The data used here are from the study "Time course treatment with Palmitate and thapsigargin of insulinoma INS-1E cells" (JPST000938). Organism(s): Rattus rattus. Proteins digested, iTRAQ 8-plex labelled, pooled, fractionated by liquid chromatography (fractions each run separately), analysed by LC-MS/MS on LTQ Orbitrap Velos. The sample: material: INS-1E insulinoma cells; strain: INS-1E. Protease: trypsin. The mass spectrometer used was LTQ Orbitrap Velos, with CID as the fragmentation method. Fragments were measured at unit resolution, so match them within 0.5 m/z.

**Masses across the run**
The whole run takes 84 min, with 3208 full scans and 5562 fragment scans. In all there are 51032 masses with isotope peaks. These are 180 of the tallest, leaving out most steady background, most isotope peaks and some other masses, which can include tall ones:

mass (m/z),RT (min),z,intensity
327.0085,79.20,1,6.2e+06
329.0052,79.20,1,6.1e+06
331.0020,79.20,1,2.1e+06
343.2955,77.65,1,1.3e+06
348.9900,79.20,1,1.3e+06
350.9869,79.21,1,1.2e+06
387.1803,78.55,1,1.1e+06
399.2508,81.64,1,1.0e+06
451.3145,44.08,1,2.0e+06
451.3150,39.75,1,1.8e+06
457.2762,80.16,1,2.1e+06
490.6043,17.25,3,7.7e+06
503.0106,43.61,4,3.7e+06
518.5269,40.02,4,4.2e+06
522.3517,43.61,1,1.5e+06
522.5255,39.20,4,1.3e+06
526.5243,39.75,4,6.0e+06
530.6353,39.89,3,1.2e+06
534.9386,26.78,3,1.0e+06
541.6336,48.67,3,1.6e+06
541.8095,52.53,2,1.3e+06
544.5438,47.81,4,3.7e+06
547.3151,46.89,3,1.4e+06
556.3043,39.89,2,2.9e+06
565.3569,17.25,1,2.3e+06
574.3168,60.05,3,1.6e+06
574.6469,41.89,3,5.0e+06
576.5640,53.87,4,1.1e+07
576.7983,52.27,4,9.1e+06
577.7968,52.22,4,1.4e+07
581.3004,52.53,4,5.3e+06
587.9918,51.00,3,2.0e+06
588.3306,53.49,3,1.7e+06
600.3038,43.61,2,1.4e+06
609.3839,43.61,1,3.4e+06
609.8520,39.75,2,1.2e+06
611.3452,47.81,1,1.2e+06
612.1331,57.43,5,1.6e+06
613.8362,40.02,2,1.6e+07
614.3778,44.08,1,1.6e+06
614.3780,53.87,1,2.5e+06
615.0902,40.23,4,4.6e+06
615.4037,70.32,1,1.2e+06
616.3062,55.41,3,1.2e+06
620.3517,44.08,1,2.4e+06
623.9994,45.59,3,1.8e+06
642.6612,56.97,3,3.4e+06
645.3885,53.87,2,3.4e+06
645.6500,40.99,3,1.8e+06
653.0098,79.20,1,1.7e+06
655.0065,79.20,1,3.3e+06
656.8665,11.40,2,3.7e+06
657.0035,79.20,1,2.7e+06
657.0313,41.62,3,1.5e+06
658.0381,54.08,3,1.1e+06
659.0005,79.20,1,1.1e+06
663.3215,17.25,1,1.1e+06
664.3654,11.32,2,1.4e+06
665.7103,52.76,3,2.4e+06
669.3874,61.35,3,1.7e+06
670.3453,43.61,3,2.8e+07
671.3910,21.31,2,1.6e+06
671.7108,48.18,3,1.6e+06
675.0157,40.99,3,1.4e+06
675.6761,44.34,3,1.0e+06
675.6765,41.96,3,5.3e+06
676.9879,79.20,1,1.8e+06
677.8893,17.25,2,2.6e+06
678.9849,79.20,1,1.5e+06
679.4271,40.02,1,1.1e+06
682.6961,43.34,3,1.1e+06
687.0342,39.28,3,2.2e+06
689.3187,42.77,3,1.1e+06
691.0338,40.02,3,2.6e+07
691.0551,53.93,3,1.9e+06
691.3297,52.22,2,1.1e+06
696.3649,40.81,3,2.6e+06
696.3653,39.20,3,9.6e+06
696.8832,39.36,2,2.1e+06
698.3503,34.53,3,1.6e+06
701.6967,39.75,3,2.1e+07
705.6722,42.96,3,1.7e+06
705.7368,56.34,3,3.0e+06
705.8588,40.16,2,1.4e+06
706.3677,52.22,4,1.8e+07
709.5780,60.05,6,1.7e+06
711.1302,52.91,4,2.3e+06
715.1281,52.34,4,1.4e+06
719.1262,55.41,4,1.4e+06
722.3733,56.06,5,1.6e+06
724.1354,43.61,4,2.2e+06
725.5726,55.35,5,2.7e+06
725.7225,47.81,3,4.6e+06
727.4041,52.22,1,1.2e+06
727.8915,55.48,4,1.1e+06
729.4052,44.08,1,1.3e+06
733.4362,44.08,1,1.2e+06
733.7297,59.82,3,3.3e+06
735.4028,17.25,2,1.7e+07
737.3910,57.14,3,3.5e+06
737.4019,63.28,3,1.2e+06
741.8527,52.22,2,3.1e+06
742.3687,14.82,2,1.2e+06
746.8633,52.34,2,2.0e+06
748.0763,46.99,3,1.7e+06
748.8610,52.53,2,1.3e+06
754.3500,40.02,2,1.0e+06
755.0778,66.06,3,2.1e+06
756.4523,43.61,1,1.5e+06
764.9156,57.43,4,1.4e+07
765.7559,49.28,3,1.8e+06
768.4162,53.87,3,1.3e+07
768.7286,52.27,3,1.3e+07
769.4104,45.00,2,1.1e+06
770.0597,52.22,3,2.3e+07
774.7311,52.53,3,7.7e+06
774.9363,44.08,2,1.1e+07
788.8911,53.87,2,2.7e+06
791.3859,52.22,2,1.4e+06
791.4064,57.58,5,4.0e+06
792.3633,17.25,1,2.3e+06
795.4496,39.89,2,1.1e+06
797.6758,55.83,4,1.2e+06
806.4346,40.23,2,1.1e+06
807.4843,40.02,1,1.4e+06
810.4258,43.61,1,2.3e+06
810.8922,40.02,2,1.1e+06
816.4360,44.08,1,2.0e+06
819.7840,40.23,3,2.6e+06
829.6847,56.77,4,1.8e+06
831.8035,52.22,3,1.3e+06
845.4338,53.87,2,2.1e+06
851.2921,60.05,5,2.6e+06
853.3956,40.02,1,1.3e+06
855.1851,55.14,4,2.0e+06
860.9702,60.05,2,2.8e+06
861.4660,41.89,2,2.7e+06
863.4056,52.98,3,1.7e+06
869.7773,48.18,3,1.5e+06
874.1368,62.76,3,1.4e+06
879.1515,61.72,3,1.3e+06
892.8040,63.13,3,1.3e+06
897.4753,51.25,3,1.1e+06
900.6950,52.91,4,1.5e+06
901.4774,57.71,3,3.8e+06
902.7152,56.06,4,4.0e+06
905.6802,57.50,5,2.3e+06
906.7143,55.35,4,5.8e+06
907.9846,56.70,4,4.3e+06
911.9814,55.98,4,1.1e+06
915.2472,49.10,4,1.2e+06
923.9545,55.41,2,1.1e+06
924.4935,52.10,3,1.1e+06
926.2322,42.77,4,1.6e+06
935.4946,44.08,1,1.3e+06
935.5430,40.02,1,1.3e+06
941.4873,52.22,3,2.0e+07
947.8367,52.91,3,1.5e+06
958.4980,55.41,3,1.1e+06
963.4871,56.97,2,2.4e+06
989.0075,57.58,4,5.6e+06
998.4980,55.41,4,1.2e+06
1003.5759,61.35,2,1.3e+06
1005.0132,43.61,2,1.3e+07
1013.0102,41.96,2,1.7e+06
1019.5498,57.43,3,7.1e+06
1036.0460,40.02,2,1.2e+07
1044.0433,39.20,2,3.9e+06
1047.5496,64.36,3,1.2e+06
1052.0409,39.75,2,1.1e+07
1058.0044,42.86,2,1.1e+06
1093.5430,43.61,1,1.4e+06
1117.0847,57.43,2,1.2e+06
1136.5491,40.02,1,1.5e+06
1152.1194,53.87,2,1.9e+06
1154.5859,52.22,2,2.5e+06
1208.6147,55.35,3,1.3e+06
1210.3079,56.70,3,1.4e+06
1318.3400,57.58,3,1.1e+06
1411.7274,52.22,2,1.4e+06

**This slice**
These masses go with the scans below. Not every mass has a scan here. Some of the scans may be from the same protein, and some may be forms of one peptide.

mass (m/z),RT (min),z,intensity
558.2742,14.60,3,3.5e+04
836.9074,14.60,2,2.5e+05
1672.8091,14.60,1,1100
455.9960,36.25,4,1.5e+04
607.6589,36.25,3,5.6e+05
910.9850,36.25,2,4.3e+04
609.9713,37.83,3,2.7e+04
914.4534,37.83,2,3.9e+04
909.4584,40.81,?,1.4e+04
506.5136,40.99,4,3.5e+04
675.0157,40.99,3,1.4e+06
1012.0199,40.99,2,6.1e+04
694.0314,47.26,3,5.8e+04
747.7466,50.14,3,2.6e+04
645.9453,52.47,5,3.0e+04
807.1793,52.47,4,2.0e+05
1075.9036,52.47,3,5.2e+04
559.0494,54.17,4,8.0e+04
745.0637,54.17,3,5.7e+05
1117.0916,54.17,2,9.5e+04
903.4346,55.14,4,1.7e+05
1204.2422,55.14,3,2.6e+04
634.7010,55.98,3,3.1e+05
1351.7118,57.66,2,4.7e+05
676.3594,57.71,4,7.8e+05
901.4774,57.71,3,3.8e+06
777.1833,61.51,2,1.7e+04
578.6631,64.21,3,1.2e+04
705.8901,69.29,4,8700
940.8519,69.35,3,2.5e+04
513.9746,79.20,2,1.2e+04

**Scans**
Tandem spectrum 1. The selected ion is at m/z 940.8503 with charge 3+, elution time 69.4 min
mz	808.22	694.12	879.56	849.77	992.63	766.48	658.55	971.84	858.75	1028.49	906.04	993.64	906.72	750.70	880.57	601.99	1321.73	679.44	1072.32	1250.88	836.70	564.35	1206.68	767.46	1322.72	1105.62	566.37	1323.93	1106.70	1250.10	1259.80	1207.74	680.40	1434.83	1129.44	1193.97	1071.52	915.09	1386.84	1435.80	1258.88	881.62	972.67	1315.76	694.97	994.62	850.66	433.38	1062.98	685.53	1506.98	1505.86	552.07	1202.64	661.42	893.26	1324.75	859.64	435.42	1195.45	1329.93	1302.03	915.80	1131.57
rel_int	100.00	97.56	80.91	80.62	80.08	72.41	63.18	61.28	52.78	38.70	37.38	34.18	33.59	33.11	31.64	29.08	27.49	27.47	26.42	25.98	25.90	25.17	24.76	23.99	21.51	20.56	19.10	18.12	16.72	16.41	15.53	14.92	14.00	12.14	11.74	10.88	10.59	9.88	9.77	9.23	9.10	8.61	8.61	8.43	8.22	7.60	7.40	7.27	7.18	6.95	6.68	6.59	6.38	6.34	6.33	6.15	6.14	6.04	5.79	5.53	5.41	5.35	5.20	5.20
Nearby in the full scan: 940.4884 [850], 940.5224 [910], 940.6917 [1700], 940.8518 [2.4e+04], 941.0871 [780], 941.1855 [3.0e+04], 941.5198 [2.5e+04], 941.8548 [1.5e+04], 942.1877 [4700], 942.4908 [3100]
Peptide: [iTRAQ8plex]-QVERANEALAIDTLLISDELFR
Match confidence: 99%
Could also be: none found
Protein: Protein pelota homolog (Pelo, Q5XIP1, Rattus norvegicus)
Marked peaks:
808.22: b12++
694.12: b10++
879.56: y7+
849.77: b13-H2O++
992.63: y8+
766.48: y6+
658.55: b9++
971.84: b15++
858.75: b13++
1028.49: b16++
906.04: b14-H2O++
993.64: y8+ isotope
750.70: b11++
880.57: y7+ isotope
601.99: b8++
1321.73: y11+
679.44: y5+
836.70: y15-H2O++
564.35: y4+
1206.68: y10+
767.46: y6+ isotope
1322.72: y11+ isotope
1105.62: y9+
566.37: b7++
1106.70: y9+ isotope
1250.10: b20++
1207.74: y10+ isotope
680.40: y5+ isotope
1434.83: y12+
1129.44: b18++
1193.97: b19++
1071.52: b17++ or y19-H2O++
915.09: b14++
1386.84: b10+
1435.80: y12+ isotope
1315.76: b9+
433.38: b1+
1506.98: y13+ isotope
1505.86: y13+
1202.64: b8+
435.42: y3+
1131.57: b7+

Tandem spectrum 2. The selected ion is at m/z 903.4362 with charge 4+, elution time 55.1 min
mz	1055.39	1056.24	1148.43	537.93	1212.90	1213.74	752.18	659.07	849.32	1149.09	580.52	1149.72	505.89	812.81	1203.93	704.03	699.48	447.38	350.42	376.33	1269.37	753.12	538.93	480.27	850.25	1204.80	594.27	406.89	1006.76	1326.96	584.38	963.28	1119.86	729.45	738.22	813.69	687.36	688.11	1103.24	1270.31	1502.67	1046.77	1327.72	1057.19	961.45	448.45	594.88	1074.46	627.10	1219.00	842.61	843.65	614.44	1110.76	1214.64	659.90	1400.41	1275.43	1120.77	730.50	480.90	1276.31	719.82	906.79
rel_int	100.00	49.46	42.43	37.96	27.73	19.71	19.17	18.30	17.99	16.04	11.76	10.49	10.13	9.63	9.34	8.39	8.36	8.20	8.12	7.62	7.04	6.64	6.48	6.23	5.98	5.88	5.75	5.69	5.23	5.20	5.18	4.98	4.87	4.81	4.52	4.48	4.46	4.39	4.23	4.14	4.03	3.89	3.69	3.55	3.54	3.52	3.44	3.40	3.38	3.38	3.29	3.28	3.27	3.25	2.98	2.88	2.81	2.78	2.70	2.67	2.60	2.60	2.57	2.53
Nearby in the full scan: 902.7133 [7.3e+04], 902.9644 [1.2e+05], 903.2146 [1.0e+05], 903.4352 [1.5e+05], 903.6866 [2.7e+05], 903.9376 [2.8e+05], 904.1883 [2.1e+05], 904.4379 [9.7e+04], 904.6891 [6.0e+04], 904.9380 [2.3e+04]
Peptide: [iTRAQ8plex]-AAHDLM[Oxidation]DIEGEPSLDC[Carbamidomethyl]TPIRETTESIFSR
Match confidence: 99%
Could also be: none found
Protein: Microtubule-actin cross-linking factor 1 (Macf1, D3ZHV2, Rattus norvegicus)
Marked peaks:
1055.39: y18++
1148.43: y20++
537.93: b7++
1212.90: y21++
752.18: b11++
659.07: b9++
849.32: y14++
812.81: b5+
1203.93: y21-H2O++
704.03: y18+++
699.48: b4+
447.38: b2+
350.42: b4++
376.33: b1+
1269.37: y22++
406.89: b5++
1006.76: y17++
584.38: b3+
963.28: y16++
1119.86: y19++
813.69: b5+ isotope
1502.67: b11+
1074.46: b7+
1400.41: y24++
906.79: y15++

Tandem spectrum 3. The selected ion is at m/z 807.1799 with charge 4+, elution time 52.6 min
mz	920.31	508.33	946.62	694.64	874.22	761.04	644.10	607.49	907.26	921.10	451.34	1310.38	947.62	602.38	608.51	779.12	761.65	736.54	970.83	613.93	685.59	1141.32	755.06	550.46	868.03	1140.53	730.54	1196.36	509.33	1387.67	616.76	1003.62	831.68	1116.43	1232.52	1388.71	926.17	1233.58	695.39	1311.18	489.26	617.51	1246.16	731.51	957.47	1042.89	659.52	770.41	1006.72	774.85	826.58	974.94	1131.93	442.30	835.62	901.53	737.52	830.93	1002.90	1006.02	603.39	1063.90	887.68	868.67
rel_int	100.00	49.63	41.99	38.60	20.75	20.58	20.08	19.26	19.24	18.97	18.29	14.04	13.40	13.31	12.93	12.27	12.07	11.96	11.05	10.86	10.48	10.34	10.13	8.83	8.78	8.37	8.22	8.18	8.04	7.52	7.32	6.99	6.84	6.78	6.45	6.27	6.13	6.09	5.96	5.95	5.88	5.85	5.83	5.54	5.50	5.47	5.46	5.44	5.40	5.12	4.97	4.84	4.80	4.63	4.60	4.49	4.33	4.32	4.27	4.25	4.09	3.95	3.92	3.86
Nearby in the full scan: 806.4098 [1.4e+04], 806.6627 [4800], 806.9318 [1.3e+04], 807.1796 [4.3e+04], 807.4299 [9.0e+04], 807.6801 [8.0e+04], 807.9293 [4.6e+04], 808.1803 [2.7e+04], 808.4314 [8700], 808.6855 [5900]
Peptide: [iTRAQ8plex]-ALIGATDPGDATPGTIRGDFC[Carbamidomethyl]VEVGK[iTRAQ8plex]
Match confidence: 99%
Could also be: none found
Protein: Nucleoside diphosphate kinase (Nme3, Q99NI1, Rattus norvegicus)
Marked peaks:
920.31: y14++
508.33: y2+
946.62: b7+
694.64: b12++
761.04: y19+++
644.10: b11++
607.49: y3+
451.34: y1+
1310.38: b23++
947.62: b7+ isotope
602.38: b3+
736.54: y4+
970.83: y15++
613.93: y14+++
1140.53: y19++
730.54: b5+
1196.36: b21++
509.33: y2+ isotope
831.68: b6+
659.52: b4+
835.62: y5+
737.52: y4+ isotope
1006.02: y16++
603.39: b3+ isotope

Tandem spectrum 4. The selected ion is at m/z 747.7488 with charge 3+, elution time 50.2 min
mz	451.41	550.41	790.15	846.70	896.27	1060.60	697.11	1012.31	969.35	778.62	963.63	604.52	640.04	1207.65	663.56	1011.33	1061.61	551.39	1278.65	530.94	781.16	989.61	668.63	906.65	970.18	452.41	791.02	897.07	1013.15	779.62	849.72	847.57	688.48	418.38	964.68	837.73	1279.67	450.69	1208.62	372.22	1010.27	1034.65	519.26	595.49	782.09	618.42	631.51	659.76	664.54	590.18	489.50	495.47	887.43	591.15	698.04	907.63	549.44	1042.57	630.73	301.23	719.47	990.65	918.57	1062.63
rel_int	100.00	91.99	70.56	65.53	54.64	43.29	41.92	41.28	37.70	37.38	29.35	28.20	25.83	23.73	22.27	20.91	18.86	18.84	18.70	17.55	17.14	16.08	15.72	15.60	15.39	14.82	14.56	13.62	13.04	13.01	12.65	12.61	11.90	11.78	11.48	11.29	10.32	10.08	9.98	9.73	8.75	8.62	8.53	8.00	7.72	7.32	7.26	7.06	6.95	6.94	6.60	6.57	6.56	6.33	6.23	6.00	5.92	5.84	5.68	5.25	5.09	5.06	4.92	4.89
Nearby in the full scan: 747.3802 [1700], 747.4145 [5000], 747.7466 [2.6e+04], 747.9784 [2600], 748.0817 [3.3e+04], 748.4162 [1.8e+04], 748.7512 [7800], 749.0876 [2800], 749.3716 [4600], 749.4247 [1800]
Peptide: [iTRAQ8plex]-IAEENGAAFAGGADLVK[iTRAQ8plex]
Match confidence: 99%
Could also be: none found
Protein: Large ribosomal subunit protein uL1m (Mrpl1, D3ZFE9, Rattus norvegicus)
Marked peaks:
451.41: y1+
550.41: y2+
790.15: b14++
846.70: b15++
896.27: b16++
1060.60: b8+
697.11: b12++
778.62: y4+
963.63: y7+
604.52: b9++
640.04: b10++
1207.65: b9+
663.56: y3+
1061.61: b8+ isotope
551.39: y2+ isotope
1278.65: b10+
530.94: b8++
781.16: b14-H2O++
989.61: b7+
668.63: b11++
906.65: y6+
452.41: y1+ isotope
779.62: y4+ isotope
849.72: y5+
418.38: b1+
964.68: y7+ isotope
837.73: b15-H2O++
1279.67: b10+ isotope
1208.62: b9+ isotope
1034.65: y8+
595.49: b9-H2O++
618.42: b3+
664.54: y3+ isotope
489.50: b2+
907.63: y6+ isotope
1042.57: b8-H2O+
719.47: a4+
990.65: b7+ isotope
918.57: b6+

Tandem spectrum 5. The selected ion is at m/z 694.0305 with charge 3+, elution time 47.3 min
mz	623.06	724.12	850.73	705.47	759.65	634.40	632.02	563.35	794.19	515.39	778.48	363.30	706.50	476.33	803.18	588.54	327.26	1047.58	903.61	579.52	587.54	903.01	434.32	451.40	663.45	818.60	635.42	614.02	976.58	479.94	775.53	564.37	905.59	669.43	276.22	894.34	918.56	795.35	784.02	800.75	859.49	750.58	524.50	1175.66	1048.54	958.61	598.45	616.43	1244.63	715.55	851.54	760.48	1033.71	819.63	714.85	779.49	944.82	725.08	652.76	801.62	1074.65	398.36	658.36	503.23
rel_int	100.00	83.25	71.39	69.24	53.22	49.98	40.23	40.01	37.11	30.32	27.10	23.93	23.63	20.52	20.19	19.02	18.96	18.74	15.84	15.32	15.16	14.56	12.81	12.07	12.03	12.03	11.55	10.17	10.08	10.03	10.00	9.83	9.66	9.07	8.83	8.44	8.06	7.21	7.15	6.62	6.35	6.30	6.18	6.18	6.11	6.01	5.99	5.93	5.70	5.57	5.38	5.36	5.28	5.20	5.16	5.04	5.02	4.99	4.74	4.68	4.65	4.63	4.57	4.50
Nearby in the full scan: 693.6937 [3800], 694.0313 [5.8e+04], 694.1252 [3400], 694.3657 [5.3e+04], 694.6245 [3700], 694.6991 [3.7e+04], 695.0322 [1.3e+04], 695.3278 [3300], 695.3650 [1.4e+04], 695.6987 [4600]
Peptide: [iTRAQ8plex]-ETQDPTAQSLAASLSTR
Match confidence: 99%
Could also be: none found
Protein: von Willebrand factor A domain-containing protein 8 (Vwa8, A0A0G2K3W1, Rattus norvegicus)
Marked peaks:
623.06: b9-H2O++
724.12: b11++
850.73: b14-H2O++
705.47: y7+
759.65: b12++
634.40: y6+
632.02: b9++
563.35: y5+
794.19: b13-H2O++
778.48: b4+
363.30: y3+
706.50: y7+ isotope
476.33: y4+
803.18: b13++
588.54: b8++
1047.58: b7+
579.52: b8-H2O++
903.01: b15++
434.32: b1+
663.45: b3+
818.60: y8+
976.58: b6+
564.37: y5+ isotope
905.59: y9+
276.22: y2+
859.49: b14++
1175.66: b8+
1048.54: b7+ isotope
958.61: b6-H2O+
616.43: y6-H2O+
1244.63: b9-H2O+
1033.71: y10+
819.63: y8+ isotope
779.49: b4+ isotope

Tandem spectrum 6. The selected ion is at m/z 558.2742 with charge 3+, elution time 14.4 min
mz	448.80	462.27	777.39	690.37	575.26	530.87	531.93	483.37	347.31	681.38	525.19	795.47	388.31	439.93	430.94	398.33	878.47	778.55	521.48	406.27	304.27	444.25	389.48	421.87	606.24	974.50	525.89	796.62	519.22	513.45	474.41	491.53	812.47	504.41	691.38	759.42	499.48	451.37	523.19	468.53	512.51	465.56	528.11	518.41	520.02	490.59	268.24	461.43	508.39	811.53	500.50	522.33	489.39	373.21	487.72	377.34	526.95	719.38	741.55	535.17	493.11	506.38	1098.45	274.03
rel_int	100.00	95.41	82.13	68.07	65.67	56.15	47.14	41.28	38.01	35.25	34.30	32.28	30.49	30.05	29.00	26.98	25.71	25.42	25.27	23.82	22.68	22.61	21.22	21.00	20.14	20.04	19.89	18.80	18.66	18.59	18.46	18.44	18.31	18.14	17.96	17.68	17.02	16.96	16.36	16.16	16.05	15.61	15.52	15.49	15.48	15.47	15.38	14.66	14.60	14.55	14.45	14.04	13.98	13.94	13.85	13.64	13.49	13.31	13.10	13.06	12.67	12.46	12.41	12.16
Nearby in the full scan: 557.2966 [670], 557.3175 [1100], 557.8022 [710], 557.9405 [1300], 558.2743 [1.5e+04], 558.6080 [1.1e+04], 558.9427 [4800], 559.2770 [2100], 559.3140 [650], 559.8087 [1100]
Peptide: [iTRAQ8plex]-TM[Oxidation]QNTSDLDTAR
Match confidence: 99%
Could also be: none found
Protein: Junction plakoglobin (Jup, Q6P0K8, Rattus norvegicus)
Marked peaks:
462.27: y4+
777.39: y7+
690.37: y6+
575.26: y5+
483.37: b6-H2O++
347.31: y3+
681.38: b3+
525.19: a2+
795.47: b4+
439.93: y8++
878.47: y8+ or b5-H2O+
778.55: y7+ isotope
406.27: b1+
444.25: y4-H2O+
606.24: b8++
796.62: b4+ isotope
691.38: y6+ isotope
1098.45: b7+

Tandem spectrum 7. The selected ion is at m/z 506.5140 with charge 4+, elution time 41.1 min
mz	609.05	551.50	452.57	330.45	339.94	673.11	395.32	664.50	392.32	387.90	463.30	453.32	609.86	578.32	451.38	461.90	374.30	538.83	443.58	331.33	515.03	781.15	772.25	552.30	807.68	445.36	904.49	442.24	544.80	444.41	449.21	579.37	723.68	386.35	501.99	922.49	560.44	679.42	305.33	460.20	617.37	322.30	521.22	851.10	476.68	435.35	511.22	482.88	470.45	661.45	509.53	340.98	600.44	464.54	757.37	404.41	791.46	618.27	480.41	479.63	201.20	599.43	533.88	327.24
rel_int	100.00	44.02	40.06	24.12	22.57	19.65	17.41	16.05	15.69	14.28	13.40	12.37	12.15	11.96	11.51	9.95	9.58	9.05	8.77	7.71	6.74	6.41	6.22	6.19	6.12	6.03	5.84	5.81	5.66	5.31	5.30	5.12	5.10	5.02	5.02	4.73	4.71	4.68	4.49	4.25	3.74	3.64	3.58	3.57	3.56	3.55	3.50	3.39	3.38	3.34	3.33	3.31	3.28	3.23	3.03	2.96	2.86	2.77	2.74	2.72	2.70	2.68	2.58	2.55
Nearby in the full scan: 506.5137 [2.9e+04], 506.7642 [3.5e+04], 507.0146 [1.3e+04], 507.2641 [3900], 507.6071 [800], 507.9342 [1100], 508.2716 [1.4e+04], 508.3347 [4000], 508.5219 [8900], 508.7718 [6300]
Peptide: [iTRAQ8plex]-SADTQDVVEDSLRQR
Match confidence: 99%
Could also be: none found
Protein: Thioredoxin-related transmembrane protein 4 (Tmx4, G3V912, Rattus norvegicus)
Marked peaks:
609.05: y10++
551.50: y9++
452.57: y7++
330.45: y5++
673.11: y11++
392.32: b1+
387.90: y6++
463.30: b2+
578.32: b3+
461.90: b6++
781.15: y13++
904.49: b6-H2O+
579.37: b3+ isotope
922.49: b6+
679.42: b4+
435.35: a2+

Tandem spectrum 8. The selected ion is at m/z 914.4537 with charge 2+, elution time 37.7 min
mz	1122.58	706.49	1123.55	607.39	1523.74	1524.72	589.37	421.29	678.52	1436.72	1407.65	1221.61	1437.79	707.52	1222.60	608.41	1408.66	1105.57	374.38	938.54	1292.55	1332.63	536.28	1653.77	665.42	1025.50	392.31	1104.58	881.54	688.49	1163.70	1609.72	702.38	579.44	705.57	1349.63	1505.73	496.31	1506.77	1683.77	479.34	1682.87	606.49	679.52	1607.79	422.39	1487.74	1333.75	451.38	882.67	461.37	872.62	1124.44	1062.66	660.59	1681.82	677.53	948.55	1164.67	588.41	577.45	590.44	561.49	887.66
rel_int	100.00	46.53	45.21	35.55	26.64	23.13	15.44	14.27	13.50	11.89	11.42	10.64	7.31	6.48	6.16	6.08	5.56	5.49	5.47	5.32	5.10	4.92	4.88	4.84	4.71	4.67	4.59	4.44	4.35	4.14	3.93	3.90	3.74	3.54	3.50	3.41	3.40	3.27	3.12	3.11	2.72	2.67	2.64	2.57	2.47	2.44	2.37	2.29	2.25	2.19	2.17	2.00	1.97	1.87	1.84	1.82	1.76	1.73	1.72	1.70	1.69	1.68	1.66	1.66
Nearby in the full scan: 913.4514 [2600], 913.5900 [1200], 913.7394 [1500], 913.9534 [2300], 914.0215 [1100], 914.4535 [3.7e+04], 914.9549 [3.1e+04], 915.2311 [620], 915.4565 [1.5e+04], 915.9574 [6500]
Peptide: [iTRAQ8plex]-SSQVPSGSEEDFVR
Match confidence: 99%
Could also be: none found
Protein: Interleukin-6 receptor subunit beta (Il6st, P40190, Rattus norvegicus)
Marked peaks:
1122.58: y10+
706.49: b4+
1123.55: y10+ isotope
607.39: b3+
589.37: b3-H2O+
421.29: y3+
678.52: a4+
1436.72: y13+
1407.65: b11+
1221.61: y11+
1437.79: y13+ isotope
707.52: b4+ isotope
1222.60: y11+ isotope
608.41: b3+ isotope
1408.66: b11+ isotope
1105.57: y10-NH3+
938.54: y8+
1292.55: b10+
1332.63: y12-NH3+
536.28: y4+
1653.77: b13+
665.42: y5+
1025.50: y9+
392.31: b1+
1104.58: y10-H2O+
881.54: y7+
688.49: b4-H2O+
1163.70: b9+
579.44: a3+
1349.63: y12+
479.34: b2+
422.39: y3+ isotope
1333.75: y12-NH3+ isotope
451.38: a2+
882.67: y7+ isotope
461.37: b2-H2O+
872.62: b6-H2O+
1164.67: b9+ isotope

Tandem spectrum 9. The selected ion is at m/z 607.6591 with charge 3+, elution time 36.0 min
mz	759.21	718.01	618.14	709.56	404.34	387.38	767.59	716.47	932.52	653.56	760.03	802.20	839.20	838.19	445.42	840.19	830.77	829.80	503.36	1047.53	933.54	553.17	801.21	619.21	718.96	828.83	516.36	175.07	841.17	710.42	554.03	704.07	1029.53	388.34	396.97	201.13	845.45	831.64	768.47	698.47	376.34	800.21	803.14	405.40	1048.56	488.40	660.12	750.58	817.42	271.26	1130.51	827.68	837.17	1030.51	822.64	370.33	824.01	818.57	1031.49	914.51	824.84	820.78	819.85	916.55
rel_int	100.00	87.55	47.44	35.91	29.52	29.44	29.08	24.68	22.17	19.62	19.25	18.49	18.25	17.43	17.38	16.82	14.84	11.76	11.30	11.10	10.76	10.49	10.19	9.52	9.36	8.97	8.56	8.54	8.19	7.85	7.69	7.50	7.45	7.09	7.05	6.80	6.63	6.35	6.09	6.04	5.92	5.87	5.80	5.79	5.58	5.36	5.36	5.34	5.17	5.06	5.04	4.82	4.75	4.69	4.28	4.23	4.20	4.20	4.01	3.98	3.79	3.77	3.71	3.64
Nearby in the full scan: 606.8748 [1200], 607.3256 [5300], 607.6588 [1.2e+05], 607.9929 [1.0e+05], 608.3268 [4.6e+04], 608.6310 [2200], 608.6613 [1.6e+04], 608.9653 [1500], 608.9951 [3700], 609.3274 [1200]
Peptide: [iTRAQ8plex]-VVDRDSEEAEVIR
Match confidence: 99%
Could also be: none found
Protein: Poly [ADP-ribose] polymerase 1 (Parp1, P27008, Rattus norvegicus)
Marked peaks:
718.01: b10++
618.14: b8++
709.56: y12++
404.34: b1+
387.38: y3+
767.59: b11++
716.47: y6+
932.52: y8+
653.56: b9++
445.42: b5++
503.36: b2+
1047.53: y9+
933.54: y8+ isotope
553.17: b7++
516.36: y4+
175.07: y1+
1029.53: y9-H2O+
388.34: y3+ isotope
845.45: y7+
698.47: y6-H2O+
376.34: a1+
405.40: b1+ isotope
1048.56: y9+ isotope
271.26: y2-NH3+
370.33: y3-NH3+
824.01: b12++
914.51: y8-H2O+

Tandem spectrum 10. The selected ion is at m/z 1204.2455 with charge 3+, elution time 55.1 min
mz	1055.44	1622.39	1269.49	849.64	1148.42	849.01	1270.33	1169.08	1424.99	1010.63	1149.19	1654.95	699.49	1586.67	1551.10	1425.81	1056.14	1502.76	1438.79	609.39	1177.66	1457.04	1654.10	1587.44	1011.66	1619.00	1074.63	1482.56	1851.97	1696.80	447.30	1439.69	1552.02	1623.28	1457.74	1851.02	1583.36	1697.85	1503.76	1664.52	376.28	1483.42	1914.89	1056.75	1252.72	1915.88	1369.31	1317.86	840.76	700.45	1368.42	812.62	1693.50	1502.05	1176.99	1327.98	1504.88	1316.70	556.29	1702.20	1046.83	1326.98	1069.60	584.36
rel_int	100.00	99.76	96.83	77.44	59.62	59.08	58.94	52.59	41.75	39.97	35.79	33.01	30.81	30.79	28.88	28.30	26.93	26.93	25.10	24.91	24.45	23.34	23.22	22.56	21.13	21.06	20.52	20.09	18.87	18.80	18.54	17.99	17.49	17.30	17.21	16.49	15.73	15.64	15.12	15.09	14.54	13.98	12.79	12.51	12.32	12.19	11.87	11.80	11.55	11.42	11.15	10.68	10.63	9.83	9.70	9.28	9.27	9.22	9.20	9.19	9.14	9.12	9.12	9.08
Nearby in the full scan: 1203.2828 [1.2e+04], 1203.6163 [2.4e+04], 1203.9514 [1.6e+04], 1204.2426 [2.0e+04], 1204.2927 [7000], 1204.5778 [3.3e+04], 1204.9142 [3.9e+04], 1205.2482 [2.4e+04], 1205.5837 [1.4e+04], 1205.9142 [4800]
Same neutral mass as scan 2, at another charge and at about the same time. Recurring here: that scan's b4+, b5+, b7+, b11+, y14++, y18++, y20++ and y22++.
Peptide: [iTRAQ8plex]-AAHDLM[Oxidation]DIEGEPSLDC[Carbamidomethyl]TPIRETTESIFSR
Match confidence: 90%
Could also be: none found
Protein: Microtubule-actin cross-linking factor 1 (Macf1, D3ZHV2, Rattus norvegicus)
Marked peaks:
1055.44: y18++
1269.49: y22++
1148.42: y20++
849.01: y14++
699.49: b4+
1502.76: b11+
609.39: y5+
1457.04: y25++
1074.63: b7+
1696.80: y14+
447.30: b2+
1697.85: y14+ isotope
1503.76: b11+ isotope
376.28: b1+
1914.89: b15+
1915.88: b15+ isotope
1317.86: y23-H2O++
700.45: b4+ isotope
812.62: b5+
1502.05: b24++
1316.70: b9+
556.29: a3+
1326.98: y23++
1069.60: y9+
584.36: b3+

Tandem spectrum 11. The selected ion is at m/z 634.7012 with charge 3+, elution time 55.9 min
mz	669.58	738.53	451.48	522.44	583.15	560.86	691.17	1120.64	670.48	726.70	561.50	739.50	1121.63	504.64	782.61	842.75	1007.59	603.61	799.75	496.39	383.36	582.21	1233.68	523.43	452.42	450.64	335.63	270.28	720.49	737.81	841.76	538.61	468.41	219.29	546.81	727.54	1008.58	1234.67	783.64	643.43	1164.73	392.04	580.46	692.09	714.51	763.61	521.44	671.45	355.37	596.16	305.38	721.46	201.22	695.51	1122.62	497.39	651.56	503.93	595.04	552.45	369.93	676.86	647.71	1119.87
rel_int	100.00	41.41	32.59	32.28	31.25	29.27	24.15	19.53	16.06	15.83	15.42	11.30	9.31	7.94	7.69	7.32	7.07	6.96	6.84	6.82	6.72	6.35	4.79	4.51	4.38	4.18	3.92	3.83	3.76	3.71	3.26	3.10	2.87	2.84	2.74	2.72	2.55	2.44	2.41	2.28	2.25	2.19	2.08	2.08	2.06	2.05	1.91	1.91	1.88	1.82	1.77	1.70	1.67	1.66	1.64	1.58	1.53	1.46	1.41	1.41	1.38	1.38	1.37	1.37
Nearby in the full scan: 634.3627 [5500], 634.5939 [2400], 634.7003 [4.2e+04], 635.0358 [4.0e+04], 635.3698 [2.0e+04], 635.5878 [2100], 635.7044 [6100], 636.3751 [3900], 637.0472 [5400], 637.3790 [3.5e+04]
Peptide: [iTRAQ8plex]-QAFSTAAALQSAK[iTRAQ8plex]
Match confidence: 55%
Could also be: none found
Protein: TBC1 domain family member 4 (Tbc1d4, D3ZGN0, Rattus norvegicus), if the peptide is right
Marked peaks:
738.53: b4+
451.48: y1+
522.44: y2+
583.15: y9++
691.17: b11++ or y11-H2O++
726.70: b12++ or y12-H2O++
739.50: b4+ isotope
523.43: y2+ isotope
452.42: y1+ isotope
1164.73: y9+

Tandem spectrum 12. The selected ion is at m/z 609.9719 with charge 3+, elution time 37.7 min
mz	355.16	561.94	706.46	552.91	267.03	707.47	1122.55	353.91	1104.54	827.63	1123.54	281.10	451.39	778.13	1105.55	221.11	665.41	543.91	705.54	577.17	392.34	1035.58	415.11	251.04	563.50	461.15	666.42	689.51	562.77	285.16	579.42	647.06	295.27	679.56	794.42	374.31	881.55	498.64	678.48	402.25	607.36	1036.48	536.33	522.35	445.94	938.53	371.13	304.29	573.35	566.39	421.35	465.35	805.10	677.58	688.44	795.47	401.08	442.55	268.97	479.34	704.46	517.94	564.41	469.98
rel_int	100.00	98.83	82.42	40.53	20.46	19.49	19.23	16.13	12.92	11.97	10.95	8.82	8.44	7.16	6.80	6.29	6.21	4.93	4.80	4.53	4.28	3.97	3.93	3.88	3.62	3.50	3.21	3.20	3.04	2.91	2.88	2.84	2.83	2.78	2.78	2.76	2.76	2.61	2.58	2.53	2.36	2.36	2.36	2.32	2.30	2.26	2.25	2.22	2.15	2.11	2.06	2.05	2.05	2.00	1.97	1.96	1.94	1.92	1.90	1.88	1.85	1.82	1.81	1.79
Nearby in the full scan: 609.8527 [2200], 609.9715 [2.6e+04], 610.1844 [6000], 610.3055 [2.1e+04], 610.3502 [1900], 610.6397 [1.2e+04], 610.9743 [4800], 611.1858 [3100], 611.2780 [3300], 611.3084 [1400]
The same neutral mass as scan 8, in a different charge state and at about the same time. Shared peaks include scan 8's b3+, b4+, y3+, y4+, y5+, y7+, y8+ and y10+.
Peptide: [iTRAQ8plex]-SSQVPSGSEEDFVR
Match confidence: 99%
Could also be: none found
Protein: Interleukin-6 receptor subunit beta (Il6st, P40190, Rattus norvegicus)
Marked peaks:
561.94: y10++
706.46: b4+
552.91: y10-H2O++
707.47: b4+ isotope
1122.55: y10+
353.91: b4++
1104.54: y10-H2O+
827.63: b13++
1123.54: y10+ isotope
451.39: a2+
778.13: b12++
665.41: y5+
392.34: b1+
666.42: y5+ isotope
689.51: b4-NH3+
579.42: a3+
647.06: b10++
794.42: y6+
881.55: y7+
607.36: b3+
536.33: y4+
938.53: y8+
421.35: y3+
479.34: b2+

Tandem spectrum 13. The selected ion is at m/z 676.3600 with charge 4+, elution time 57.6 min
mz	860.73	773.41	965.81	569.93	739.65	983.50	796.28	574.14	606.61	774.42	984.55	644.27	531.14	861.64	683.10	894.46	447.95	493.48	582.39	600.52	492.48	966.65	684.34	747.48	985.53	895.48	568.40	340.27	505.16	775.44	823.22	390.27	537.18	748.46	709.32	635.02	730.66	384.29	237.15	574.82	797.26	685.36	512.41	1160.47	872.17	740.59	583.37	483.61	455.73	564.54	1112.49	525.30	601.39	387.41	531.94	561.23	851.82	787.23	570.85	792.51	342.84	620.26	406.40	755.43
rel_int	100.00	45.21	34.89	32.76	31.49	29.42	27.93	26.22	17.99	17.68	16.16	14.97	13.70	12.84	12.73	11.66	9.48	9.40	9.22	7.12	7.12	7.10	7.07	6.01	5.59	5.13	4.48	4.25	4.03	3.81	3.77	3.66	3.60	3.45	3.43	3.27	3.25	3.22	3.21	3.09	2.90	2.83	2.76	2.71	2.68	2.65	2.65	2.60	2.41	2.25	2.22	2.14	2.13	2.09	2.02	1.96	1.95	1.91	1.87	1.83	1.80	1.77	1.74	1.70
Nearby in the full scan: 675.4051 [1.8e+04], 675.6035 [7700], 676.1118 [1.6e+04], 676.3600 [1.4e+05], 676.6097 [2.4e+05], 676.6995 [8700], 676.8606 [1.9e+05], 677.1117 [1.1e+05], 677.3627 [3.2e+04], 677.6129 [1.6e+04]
Peptide: [iTRAQ8plex]-TNGK[iTRAQ8plex]EPELLEPIPYEFM[Oxidation]A
Match confidence: 99%
Could also be: none found
Protein: Large ribosomal subunit protein eL21 (Rpl21, P20280, Rattus norvegicus)
Marked peaks:
860.73: b10++
773.41: y6+
965.81: b12++
569.93: b5++
739.65: b8++
983.50: y8+
796.28: b9++
774.42: y6+ isotope
984.55: y8+ isotope
683.10: b7++
384.29: y3+
237.15: y2+
1112.49: y9+

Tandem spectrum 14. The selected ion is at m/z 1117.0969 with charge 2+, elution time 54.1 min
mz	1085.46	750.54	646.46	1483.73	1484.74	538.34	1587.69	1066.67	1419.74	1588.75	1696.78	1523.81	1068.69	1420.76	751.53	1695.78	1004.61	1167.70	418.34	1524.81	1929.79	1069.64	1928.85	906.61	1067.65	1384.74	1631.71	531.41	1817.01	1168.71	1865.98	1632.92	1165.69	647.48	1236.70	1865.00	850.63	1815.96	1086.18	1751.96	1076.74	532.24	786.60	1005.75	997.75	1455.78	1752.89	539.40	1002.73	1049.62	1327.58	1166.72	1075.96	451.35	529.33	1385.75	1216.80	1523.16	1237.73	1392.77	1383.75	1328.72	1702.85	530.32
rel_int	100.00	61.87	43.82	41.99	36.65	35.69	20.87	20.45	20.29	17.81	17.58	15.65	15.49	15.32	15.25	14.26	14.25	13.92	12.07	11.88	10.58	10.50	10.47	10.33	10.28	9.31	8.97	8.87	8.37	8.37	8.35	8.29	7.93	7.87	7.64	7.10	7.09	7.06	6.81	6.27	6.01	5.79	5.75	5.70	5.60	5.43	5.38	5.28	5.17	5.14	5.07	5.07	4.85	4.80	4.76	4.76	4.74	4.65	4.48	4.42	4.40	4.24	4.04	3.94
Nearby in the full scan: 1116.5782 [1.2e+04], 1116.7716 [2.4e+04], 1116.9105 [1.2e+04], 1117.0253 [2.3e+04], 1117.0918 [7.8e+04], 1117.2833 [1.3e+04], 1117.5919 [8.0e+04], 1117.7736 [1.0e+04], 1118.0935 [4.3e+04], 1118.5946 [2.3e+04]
Peptide: [iTRAQ8plex]-ILDGM[Oxidation]FAVC[Carbamidomethyl]GVPDSK[iTRAQ8plex]
Match confidence: 99%
Could also be: none found
Protein: Histidine--tRNA ligase, cytoplasmic (Hars1, Q4QQV4, Rattus norvegicus)
Marked peaks:
750.54: y4+
646.46: b3+
1483.73: b11+
1484.74: b11+ isotope
538.34: y2+
1587.69: y12+
1066.67: y7+
1588.75: y12+ isotope
1696.78: b13+ isotope
1068.69: b7+
751.53: y4+ isotope
1695.78: b13+
1167.70: b8+
418.34: b1+
1069.64: b7+ isotope
906.61: y6+
1067.65: y7+ isotope
1384.74: b10+
531.41: b2+
1817.01: y14+ isotope
1168.71: b8+ isotope
1165.69: y8+
647.48: b3+ isotope
1236.70: y9+
850.63: b5+
1815.96: y14+
997.75: b6+
1455.78: a11+
539.40: y2+ isotope
1049.62: y7-NH3+
1327.58: b9+
1166.72: y8+ isotope
451.35: y1+
1385.75: b10+ isotope
1237.73: y9+ isotope
1383.75: y10+
1328.72: b9+ isotope
1702.85: y13+

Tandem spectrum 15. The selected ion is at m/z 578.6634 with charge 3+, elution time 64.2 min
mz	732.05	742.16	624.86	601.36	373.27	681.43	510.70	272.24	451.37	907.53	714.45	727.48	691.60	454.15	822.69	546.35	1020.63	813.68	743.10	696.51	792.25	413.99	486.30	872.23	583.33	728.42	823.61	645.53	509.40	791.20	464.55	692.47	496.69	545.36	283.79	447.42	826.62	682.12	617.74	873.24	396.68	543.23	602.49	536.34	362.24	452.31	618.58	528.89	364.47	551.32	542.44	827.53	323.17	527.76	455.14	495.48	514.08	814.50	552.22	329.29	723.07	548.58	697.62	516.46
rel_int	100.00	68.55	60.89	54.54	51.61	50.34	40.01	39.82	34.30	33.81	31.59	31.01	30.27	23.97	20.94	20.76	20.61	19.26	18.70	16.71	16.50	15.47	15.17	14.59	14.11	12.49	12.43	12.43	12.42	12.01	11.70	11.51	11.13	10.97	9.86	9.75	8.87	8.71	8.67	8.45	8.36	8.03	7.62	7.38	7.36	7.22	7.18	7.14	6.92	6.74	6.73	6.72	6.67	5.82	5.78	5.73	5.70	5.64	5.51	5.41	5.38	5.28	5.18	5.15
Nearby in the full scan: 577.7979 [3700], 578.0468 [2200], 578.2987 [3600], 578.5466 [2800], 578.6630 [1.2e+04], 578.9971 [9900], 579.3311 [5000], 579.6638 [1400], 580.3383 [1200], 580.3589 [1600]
Peptide: [iTRAQ8plex]-AAVVM[Oxidation]DLIDLTPR
Match confidence: 99%
Could also be: none found
Protein: Histone-lysine N-methyltransferase, H3 lysine-36 specific (Nsd1, A0A8I6AMN8, Rattus norvegicus)
Marked peaks:
732.05: b11++
624.86: b9++
601.36: y5+
373.27: y3+
681.43: b10++
510.70: b7++
272.24: y2+
907.53: b6+
714.45: y6+
454.15: b6++
546.35: b3+
1020.63: b7+
486.30: y4+
583.33: y5-H2O+
645.53: b4+
545.36: y9++
447.42: b2+
602.49: y5+ isotope
536.34: y9-H2O++
723.07: b11-H2O++

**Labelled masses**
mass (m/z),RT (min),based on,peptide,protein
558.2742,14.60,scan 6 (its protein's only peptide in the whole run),[iTRAQ8plex]-TM[Oxidation]QNTSDLDTAR,Jup (rests on one peptide)
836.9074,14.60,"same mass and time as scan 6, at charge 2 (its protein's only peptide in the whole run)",[iTRAQ8plex]-TM[Oxidation]QNTSDLDTAR,Jup (rests on one peptide)
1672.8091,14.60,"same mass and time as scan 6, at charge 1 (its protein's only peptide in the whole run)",[iTRAQ8plex]-TM[Oxidation]QNTSDLDTAR,Jup (rests on one peptide)
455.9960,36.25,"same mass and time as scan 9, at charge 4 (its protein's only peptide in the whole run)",[iTRAQ8plex]-VVDRDSEEAEVIR,Parp1 (rests on one peptide)
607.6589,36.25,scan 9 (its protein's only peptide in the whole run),[iTRAQ8plex]-VVDRDSEEAEVIR,Parp1 (rests on one peptide)
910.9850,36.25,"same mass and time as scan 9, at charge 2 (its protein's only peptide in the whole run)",[iTRAQ8plex]-VVDRDSEEAEVIR,Parp1 (rests on one peptide)
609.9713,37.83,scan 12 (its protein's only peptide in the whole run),[iTRAQ8plex]-SSQVPSGSEEDFVR,Il6st (rests on one peptide)
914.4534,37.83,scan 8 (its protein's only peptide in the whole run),[iTRAQ8plex]-SSQVPSGSEEDFVR,Il6st (rests on one peptide)
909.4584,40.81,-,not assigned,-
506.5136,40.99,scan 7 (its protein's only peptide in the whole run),[iTRAQ8plex]-SADTQDVVEDSLRQR,Tmx4 (rests on one peptide)
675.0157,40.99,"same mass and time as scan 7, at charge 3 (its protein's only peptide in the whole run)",[iTRAQ8plex]-SADTQDVVEDSLRQR,Tmx4 (rests on one peptide)
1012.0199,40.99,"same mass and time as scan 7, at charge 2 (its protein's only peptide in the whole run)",[iTRAQ8plex]-SADTQDVVEDSLRQR,Tmx4 (rests on one peptide)
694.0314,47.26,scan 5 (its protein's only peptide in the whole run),[iTRAQ8plex]-ETQDPTAQSLAASLSTR,Vwa8 (rests on one peptide)
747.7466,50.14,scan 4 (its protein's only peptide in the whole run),[iTRAQ8plex]-IAEENGAAFAGGADLVK[iTRAQ8plex],Mrpl1 (rests on one peptide)
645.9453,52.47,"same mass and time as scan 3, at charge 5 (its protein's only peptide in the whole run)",[iTRAQ8plex]-ALIGATDPGDATPGTIRGDFC[Carbamidomethyl]VEVGK[iTRAQ8plex],Nme3 (rests on one peptide)
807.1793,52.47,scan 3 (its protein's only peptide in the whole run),[iTRAQ8plex]-ALIGATDPGDATPGTIRGDFC[Carbamidomethyl]VEVGK[iTRAQ8plex],Nme3 (rests on one peptide)
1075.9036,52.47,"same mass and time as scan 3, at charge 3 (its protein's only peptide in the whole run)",[iTRAQ8plex]-ALIGATDPGDATPGTIRGDFC[Carbamidomethyl]VEVGK[iTRAQ8plex],Nme3 (rests on one peptide)
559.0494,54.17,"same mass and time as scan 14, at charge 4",[iTRAQ8plex]-ILDGM[Oxidation]FAVC[Carbamidomethyl]GVPDSK[iTRAQ8plex],Hars1
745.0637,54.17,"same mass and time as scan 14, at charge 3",[iTRAQ8plex]-ILDGM[Oxidation]FAVC[Carbamidomethyl]GVPDSK[iTRAQ8plex],Hars1
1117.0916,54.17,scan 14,[iTRAQ8plex]-ILDGM[Oxidation]FAVC[Carbamidomethyl]GVPDSK[iTRAQ8plex],Hars1
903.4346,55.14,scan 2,[iTRAQ8plex]-AAHDLM[Oxidation]DIEGEPSLDC[Carbamidomethyl]TPIRETTESIFSR,Macf1
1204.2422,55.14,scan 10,[iTRAQ8plex]-AAHDLM[Oxidation]DIEGEPSLDC[Carbamidomethyl]TPIRETTESIFSR,Macf1
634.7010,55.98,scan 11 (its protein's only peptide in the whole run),[iTRAQ8plex]-QAFSTAAALQSAK[iTRAQ8plex] (uncertain),"Tbc1d4, if the peptide is right (rests on one peptide)"
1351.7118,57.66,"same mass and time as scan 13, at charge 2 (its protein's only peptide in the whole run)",[iTRAQ8plex]-TNGK[iTRAQ8plex]EPELLEPIPYEFM[Oxidation]A,Rpl21 (rests on one peptide)
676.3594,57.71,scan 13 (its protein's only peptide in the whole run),[iTRAQ8plex]-TNGK[iTRAQ8plex]EPELLEPIPYEFM[Oxidation]A,Rpl21 (rests on one peptide)
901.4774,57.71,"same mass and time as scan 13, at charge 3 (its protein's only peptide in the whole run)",[iTRAQ8plex]-TNGK[iTRAQ8plex]EPELLEPIPYEFM[Oxidation]A,Rpl21 (rests on one peptide)
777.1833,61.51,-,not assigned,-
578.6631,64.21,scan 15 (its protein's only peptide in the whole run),[iTRAQ8plex]-AAVVM[Oxidation]DLIDLTPR,Nsd1 (rests on one peptide)
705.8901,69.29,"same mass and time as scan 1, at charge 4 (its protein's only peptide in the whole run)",[iTRAQ8plex]-QVERANEALAIDTLLISDELFR,Pelo (rests on one peptide)
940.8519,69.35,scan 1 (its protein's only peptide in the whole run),[iTRAQ8plex]-QVERANEALAIDTLLISDELFR,Pelo (rests on one peptide)
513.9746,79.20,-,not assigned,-